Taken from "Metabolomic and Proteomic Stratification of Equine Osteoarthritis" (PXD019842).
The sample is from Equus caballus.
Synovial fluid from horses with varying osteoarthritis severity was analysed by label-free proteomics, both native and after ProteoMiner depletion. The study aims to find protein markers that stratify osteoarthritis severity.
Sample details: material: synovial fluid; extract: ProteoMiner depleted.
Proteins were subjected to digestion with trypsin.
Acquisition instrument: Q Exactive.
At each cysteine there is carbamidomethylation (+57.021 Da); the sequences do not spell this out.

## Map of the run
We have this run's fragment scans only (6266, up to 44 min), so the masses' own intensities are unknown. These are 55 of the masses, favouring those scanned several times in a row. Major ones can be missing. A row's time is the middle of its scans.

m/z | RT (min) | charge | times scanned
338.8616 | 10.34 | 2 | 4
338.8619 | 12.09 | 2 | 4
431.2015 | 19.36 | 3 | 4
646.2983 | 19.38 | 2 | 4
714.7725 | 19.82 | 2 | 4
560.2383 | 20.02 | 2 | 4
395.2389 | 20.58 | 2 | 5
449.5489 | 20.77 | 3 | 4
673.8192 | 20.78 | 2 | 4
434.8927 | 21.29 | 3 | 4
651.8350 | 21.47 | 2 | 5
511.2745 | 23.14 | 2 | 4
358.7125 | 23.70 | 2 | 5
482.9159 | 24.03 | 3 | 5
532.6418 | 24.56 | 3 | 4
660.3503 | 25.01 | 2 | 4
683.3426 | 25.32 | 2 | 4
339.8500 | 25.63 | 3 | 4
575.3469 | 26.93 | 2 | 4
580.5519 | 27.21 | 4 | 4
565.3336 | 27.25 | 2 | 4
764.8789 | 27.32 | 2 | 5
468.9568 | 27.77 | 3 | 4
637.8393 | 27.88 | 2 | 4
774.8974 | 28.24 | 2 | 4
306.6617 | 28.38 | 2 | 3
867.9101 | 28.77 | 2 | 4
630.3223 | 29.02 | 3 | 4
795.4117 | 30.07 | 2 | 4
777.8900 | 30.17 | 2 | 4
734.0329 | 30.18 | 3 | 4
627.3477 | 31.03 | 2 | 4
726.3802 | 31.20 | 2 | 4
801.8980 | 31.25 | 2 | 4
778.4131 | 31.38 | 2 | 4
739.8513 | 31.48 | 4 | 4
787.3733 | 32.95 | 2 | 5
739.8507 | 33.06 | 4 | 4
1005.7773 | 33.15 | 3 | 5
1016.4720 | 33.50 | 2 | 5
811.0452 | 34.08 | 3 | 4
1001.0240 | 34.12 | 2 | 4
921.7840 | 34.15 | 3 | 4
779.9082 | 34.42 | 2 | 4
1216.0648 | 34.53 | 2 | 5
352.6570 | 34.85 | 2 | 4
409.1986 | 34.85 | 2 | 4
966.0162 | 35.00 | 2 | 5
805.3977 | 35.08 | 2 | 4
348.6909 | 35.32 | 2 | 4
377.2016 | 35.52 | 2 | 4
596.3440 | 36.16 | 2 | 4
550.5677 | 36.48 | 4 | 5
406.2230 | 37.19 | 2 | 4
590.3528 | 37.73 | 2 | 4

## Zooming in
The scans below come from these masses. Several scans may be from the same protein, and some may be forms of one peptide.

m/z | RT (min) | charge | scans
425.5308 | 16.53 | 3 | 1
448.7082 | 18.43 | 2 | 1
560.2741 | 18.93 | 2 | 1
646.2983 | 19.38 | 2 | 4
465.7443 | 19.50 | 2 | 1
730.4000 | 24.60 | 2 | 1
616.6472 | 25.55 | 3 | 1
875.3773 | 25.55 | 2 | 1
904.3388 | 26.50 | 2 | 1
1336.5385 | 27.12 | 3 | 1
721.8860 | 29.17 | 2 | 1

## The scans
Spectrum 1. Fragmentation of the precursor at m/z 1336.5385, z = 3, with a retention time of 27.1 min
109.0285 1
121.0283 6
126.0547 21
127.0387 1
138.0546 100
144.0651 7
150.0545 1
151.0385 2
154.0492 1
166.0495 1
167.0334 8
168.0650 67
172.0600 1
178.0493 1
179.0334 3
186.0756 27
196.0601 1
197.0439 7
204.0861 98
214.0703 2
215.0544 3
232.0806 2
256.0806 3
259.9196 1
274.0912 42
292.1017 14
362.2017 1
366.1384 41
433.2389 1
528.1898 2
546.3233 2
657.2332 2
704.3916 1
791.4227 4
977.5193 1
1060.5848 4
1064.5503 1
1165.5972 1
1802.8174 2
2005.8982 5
Best candidate: DFN[+2204.7724]CTTSSVSSALANTK
Chance of being right: 90%
Peaks accounted for: y3+ at 362.20, y4+ at 433.24, y5+ at 546.32, y7+ at 704.39, y8+ at 791.42, y10+ at 977.52, y11+ at 1064.55, y12+ at 1165.60, HexNAc fragment oxonium at 138.05, HexNAc fragment oxonium at 144.07, HexNAc-2H2O oxonium at 168.07, HexNAc-H2O oxonium at 186.08, HexNAc oxonium at 204.09, NeuAc-H2O oxonium at 274.09, NeuAc oxonium at 292.10, HexHexNAc oxonium at 366.14, Hex2HexNAc oxonium at 528.19, HexHexNAcNeuAc oxonium at 657.23, Y0+ at 1802.82, Y1+ at 2005.90

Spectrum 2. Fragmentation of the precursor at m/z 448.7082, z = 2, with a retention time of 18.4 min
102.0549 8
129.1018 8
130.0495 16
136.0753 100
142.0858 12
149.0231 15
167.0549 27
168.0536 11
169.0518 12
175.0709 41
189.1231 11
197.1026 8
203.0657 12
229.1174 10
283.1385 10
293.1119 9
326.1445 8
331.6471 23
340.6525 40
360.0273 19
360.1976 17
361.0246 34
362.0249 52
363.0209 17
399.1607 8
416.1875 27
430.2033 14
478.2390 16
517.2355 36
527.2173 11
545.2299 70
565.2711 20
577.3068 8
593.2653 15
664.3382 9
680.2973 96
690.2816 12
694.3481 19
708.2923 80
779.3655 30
Best candidate: DSGREYVA
Chance of being right: 95%
Peaks accounted for: y2+ at 189.12, y6+ at 694.35, b2+ at 203.07, b4+ at 416.19, b5+ at 545.23, b6+ at 708.29, b4-NH3+ at 399.16, b5-H2O+ at 527.22, b6-H2O+ at 690.28, a2+ at 175.07, a5+ at 517.24, a6+ at 680.30, SGRE internal at 430.20, immonium E at 102.05, immonium Y at 136.08

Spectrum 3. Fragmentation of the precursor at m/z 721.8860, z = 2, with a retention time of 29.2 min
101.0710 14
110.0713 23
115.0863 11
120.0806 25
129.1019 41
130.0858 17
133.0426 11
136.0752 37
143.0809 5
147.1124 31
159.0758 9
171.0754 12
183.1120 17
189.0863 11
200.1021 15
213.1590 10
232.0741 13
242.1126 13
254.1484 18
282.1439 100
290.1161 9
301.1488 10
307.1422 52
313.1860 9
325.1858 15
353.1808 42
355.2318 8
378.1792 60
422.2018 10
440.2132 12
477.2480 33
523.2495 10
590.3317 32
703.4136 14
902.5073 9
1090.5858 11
Best candidate: [-17.0265]-QVAASTAQLLVACK
Chance of being right: 99%
Peaks accounted for: y1+ at 147.11, y2+ at 307.14, y3+ at 378.18, y4+ at 477.25, y5+ at 590.33, y6+ at 703.41, y8+ at 902.51, y10+ at 1090.59, b3+ at 282.14, b4+ at 353.18, b5+ at 440.21, y1-H2O+ at 129.10, y1-NH3+ at 130.09, y2-NH3+ at 290.12, b5-H2O+ at 422.20, b6-H2O+ at 523.25, a2+ at 183.11, a3+ at 254.15, a4+ at 325.19, AA-CO internal at 115.09, AA internal at 143.08, AS internal at 159.08, ST-H2O internal at 171.08, ST internal at 189.09, AQ internal at 200.10, LV internal at 213.16, AC internal at 232.07, TAQ internal at 301.15, AQL internal at 313.19, QLL internal at 355.23, immonium Q at 101.07, immonium C(cam) at 133.04

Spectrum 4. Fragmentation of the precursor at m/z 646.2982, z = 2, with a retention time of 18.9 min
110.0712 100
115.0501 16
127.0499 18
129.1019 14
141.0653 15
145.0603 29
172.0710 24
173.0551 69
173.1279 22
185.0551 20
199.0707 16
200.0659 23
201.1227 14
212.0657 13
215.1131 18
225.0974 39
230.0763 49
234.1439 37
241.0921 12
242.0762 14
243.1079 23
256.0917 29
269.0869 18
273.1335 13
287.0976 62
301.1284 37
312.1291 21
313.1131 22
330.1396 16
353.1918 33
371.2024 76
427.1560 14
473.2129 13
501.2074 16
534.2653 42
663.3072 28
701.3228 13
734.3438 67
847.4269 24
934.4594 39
Best candidate: DGGGASLAEYHSK
Chance of being right: 99%
Peaks accounted for: y2+ at 234.14, y3+ at 371.20, y4+ at 534.27, y5+ at 663.31, y6+ at 734.34, y7+ at 847.43, y8+ at 934.46, b2+ at 173.06, b3+ at 230.08, b4+ at 287.10, y1-H2O+ at 129.10, y3-H2O+ at 353.19, b3-H2O+ at 212.07, b4-H2O+ at 269.09, b6-H2O+ at 427.16, a2+ at 145.06, GG internal at 115.05, GGG internal at 172.07, SL-CO internal at 173.13, SL internal at 201.12, HS internal at 225.10, GGGA internal at 243.11, YH-CO internal at 273.13, YH internal at 301.13, AEYH internal at 501.21, immonium H at 110.07

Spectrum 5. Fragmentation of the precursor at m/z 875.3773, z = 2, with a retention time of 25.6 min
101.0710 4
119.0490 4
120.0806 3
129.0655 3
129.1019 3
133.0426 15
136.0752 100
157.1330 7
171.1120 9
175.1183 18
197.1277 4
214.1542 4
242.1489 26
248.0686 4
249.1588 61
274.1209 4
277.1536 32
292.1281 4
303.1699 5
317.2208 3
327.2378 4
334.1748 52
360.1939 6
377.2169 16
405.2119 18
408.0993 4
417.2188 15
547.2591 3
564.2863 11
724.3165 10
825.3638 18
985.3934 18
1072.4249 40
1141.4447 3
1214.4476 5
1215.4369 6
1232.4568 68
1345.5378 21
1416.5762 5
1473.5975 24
Best candidate: YLGAICSCTCFGGQR
Chance of being right: 99%
Peaks accounted for: y1+ at 175.12, y3+ at 360.19, y4+ at 417.22, y5+ at 564.29, y6+ at 724.32, y7+ at 825.36, y8+ at 985.39, y9+ at 1072.42, y10+ at 1232.46, y11+ at 1345.54, y12+ at 1416.58, y13+ at 1473.60, b2+ at 277.15, b3+ at 334.17, b4+ at 405.21, y5-NH3+ at 547.26, y10-H2O+ at 1214.45, y10-NH3+ at 1215.44, a2+ at 249.16, a4+ at 377.22, GA internal at 129.07, LG internal at 171.11, LGA internal at 242.15, CS internal at 248.07, IC internal at 274.12, CSC internal at 408.10, immonium Q at 101.07, immonium F at 120.08, immonium C(cam) at 133.04, immonium Y at 136.08

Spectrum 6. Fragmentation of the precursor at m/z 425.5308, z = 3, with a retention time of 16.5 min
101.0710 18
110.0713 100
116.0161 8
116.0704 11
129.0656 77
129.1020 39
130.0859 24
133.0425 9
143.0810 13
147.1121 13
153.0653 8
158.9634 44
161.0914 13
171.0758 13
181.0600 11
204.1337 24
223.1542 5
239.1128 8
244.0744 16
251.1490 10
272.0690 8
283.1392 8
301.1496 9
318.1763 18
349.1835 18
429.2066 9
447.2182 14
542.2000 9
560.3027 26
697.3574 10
Best candidate: QCTSTHLENGK
Chance of being right: 99%
Peaks accounted for: y1+ at 147.11, y2+ at 204.13, y3+ at 318.18, y4+ at 447.22, y5+ at 560.30, y6+ at 697.36, y6++ at 349.18, y1-H2O+ at 129.10, y1-NH3+ at 130.09, y3-NH3+ at 301.15, y4-H2O+ at 429.21, b2-NH3+ at 272.07, a1+ at 101.07, HL-CO internal at 223.15, TH internal at 239.11, HL internal at 251.15, immonium H at 110.07, immonium C(cam) at 133.04

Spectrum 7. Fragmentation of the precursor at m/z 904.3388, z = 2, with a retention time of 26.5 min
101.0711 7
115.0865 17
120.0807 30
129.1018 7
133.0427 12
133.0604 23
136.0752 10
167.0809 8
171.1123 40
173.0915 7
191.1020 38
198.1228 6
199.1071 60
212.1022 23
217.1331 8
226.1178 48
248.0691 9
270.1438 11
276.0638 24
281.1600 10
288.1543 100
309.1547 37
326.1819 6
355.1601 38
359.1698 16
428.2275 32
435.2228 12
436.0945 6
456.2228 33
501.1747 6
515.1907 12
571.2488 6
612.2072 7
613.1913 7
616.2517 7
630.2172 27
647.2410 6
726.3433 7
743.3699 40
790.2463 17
Best candidate: DCPQECDCPPNFPTA
Chance of being right: 99%
Peaks accounted for: y2+ at 191.10, y3+ at 288.15, y4+ at 435.22, y7+ at 743.37, b2+ at 276.06, b4+ at 501.17, b5+ at 630.22, b6+ at 790.25, y2-H2O+ at 173.09, y3-H2O+ at 270.14, y7-NH3+ at 726.34, b5-H2O+ at 612.21, b5-NH3+ at 613.19, a2+ at 248.07, PT-CO internal at 171.11, PQ-CO internal at 198.12, PT internal at 199.11, PN internal at 212.10, PQ internal at 226.12, PPN internal at 309.15, PQE internal at 355.16, PNF internal at 359.17, CDC internal at 436.09, PPNF internal at 456.22, CPQE internal at 515.19, immonium Q at 101.07, immonium F at 120.08, immonium C(cam) at 133.04

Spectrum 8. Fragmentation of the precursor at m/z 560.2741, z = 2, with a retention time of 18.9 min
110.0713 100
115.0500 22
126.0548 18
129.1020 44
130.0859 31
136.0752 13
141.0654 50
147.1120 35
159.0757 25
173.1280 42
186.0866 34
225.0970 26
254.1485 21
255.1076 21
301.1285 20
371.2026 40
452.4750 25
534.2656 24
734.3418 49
Compared with scan 4, the neutral mass is about 172.05 Da lighter. The peaks in common include that scan's y3+, y4+ and y6+. Moved by the same mass: scan 4's b4+ to 115.05 (b2+ here).
Best candidate: GGASLAEYHSK
Chance of being right: 99%
Peaks accounted for: y1+ at 147.11, y3+ at 371.20, y4+ at 534.27, y6+ at 734.34, b2+ at 115.05, b3+ at 186.09, y1-H2O+ at 129.10, y1-NH3+ at 130.09, b4-H2O+ at 255.11, AS-H2O internal at 141.07, AS internal at 159.08, HS internal at 225.10, YH internal at 301.13, immonium H at 110.07, immonium Y at 136.08

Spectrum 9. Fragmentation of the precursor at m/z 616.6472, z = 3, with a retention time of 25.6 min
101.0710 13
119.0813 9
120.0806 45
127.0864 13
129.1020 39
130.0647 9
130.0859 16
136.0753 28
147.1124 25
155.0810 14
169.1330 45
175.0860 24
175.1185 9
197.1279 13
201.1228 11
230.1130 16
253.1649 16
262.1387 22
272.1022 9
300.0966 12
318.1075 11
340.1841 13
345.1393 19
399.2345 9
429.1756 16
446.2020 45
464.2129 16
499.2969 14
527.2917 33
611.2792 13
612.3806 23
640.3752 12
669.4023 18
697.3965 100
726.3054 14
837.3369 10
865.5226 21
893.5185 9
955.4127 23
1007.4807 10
Best candidate: LREQLGPVTQDFW[+15.9949]DK
Chance of being right: 90%
Peaks accounted for: y1+ at 147.11, y2+ at 262.14, y3+ at 464.21, y4+ at 611.28, y5+ at 726.31, y7+ at 955.41, b3+ at 399.23, b4+ at 527.29, b5+ at 640.38, b6+ at 697.40, b8+ at 893.52, y1-H2O+ at 129.10, y1-NH3+ at 130.09, y3-H2O+ at 446.20, y6-NH3+ at 837.34, b2-NH3+ at 253.16, b2-NH3++ at 127.09, a4+ at 499.30, a5+ at 612.38, a6+ at 669.40, a8+ at 865.52, GP internal at 155.08, PV-CO internal at 169.13, PV internal at 197.13, VT internal at 201.12, TQ internal at 230.11, W[+15.9949]D internal at 318.11, TQD internal at 345.14, immonium Q at 101.07, immonium F at 120.08

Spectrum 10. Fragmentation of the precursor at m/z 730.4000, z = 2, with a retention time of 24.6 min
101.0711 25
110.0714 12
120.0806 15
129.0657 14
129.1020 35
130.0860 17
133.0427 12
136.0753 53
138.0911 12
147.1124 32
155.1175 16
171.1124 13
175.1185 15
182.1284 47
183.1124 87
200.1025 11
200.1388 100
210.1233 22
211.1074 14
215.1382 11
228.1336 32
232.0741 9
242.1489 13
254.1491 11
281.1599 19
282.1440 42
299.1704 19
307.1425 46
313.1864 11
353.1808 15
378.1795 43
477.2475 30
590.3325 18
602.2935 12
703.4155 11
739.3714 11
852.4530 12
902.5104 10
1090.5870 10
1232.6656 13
Relative to scan 3, this peptide measures about 17.03 Da heavier. The peaks in common include scan 3's y1+, y2+, y3+, y4+, y5+, y6+, y8+ and y10+. Moved by the same mass: scan 3's b3+ to 299.17.
Best candidate: QVAASTAQLLVACK
Chance of being right: 99%
Peaks accounted for: y1+ at 147.11, y2+ at 307.14, y3+ at 378.18, y4+ at 477.25, y5+ at 590.33, y6+ at 703.42, y8+ at 902.51, y10+ at 1090.59, y12+ at 1232.67, b2+ at 228.13, b3+ at 299.17, y1-H2O+ at 129.10, y1-NH3+ at 130.09, b2-H2O+ at 210.12, b2-NH3+ at 211.11, b3-H2O+ at 281.16, b3-NH3+ at 282.14, b4-NH3+ at 353.18, b8-H2O+ at 739.37, b9-H2O+ at 852.45, a1+ at 101.07, a2+ at 200.14, VA internal at 171.11, AQ internal at 200.10, AC internal at 232.07, QL internal at 242.15, AQL internal at 313.19, immonium C(cam) at 133.04

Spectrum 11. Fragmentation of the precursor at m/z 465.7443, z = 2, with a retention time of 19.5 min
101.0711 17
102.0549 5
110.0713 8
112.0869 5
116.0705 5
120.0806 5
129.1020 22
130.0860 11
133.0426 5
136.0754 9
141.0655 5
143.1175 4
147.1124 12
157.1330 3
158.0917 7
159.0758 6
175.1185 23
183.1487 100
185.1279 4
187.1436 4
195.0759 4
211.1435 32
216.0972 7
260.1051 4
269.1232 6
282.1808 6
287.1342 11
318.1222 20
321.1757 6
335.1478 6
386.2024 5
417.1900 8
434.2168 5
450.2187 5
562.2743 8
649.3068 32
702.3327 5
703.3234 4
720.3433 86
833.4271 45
Best candidate: PLASQVCR
Chance of being right: 99%
Peaks accounted for: y1+ at 175.12, y2+ at 335.15, y3+ at 434.22, y4+ at 562.27, y5+ at 649.31, y6+ at 720.34, y7+ at 833.43, b2+ at 211.14, b3+ at 282.18, y1-NH3+ at 158.09, y2-NH3+ at 318.12, y3-NH3+ at 417.19, y6-H2O+ at 702.33, y6-NH3+ at 703.32, a2+ at 183.15, AS-H2O internal at 141.07, LA-CO internal at 157.13, AS internal at 159.08, LA internal at 185.13, SQ internal at 216.10, VC internal at 260.11, ASQ-H2O internal at 269.12, ASQ internal at 287.13, ASQV internal at 386.20, immonium Q at 101.07, immonium R-NH3 at 112.09, immonium C(cam) at 133.04

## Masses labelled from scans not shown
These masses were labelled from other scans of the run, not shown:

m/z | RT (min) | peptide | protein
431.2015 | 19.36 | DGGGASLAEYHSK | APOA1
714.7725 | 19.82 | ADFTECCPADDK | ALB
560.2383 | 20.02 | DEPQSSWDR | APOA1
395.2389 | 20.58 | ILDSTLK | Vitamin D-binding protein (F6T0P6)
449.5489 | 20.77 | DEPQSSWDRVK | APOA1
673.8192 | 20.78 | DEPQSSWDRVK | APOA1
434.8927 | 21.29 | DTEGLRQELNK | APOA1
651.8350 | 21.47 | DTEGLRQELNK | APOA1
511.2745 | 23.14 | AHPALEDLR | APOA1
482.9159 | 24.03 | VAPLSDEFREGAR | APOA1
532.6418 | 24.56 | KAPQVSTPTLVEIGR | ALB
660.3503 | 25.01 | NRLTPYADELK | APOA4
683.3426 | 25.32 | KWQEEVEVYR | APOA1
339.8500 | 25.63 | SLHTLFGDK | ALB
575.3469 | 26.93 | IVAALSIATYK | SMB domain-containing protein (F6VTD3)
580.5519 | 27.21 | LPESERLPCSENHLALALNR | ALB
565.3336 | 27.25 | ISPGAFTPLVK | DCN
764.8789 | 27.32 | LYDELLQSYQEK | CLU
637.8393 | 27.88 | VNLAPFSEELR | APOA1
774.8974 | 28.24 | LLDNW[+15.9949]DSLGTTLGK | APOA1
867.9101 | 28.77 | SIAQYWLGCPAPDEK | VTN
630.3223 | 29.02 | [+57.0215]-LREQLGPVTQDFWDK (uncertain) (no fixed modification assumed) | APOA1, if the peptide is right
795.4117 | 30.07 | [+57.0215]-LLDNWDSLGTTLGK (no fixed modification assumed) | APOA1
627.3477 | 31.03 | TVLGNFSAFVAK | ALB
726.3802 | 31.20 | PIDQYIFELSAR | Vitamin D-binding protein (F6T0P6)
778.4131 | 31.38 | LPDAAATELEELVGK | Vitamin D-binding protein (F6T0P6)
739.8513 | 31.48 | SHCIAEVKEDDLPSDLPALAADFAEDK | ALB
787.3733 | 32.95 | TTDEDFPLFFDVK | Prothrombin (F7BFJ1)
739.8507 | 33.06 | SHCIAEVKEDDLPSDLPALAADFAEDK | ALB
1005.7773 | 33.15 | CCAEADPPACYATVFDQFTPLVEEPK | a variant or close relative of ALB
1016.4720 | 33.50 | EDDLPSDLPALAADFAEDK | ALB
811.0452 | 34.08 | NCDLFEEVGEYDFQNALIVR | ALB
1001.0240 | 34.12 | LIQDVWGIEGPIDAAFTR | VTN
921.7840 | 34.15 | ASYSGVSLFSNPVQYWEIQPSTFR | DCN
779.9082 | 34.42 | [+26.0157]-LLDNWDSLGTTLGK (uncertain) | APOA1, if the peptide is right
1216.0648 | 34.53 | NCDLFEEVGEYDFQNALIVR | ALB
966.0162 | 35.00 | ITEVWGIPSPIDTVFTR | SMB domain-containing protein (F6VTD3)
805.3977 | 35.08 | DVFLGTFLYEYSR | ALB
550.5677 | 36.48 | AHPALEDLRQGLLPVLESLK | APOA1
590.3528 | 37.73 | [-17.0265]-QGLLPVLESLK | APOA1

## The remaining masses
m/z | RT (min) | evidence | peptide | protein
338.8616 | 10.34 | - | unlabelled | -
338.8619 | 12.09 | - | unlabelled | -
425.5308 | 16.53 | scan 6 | QCTSTHLENGK | a variant or close relative of CFH
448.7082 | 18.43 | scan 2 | DSGREYVA | APOA1
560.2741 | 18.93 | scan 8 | GGASLAEYHSK | APOA1
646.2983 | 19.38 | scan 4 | DGGGASLAEYHSK | APOA1
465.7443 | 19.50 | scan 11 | PLASQVCR | F12
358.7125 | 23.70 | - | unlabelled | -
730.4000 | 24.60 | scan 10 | QVAASTAQLLVACK | TLN1
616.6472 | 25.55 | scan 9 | LREQLGPVTQDFW[+15.9949]DK | APOA1
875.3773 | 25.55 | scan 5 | YLGAICSCTCFGGQR | FN1
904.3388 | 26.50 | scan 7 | DCPQECDCPPNFPTA | FMOD
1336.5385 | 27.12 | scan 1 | DFN[+2204.7724]CTTSSVSSALANTK | hrg
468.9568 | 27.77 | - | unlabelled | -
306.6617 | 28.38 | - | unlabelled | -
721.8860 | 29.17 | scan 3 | [-17.0265]-QVAASTAQLLVACK | TLN1
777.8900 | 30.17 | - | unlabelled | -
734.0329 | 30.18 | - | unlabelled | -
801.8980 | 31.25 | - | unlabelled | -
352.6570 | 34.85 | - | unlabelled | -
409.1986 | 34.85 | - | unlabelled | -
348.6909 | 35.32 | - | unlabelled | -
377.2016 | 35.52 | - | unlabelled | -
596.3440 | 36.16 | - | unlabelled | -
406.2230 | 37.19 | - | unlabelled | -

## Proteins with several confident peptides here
- Scans 2, 4, 8 and 9: 4 peptides of Apolipoprotein A-I (APOA1, A0A9L0RR06). These scans cover residues 47-54, 83-97 and 191-203 of its 251 residues.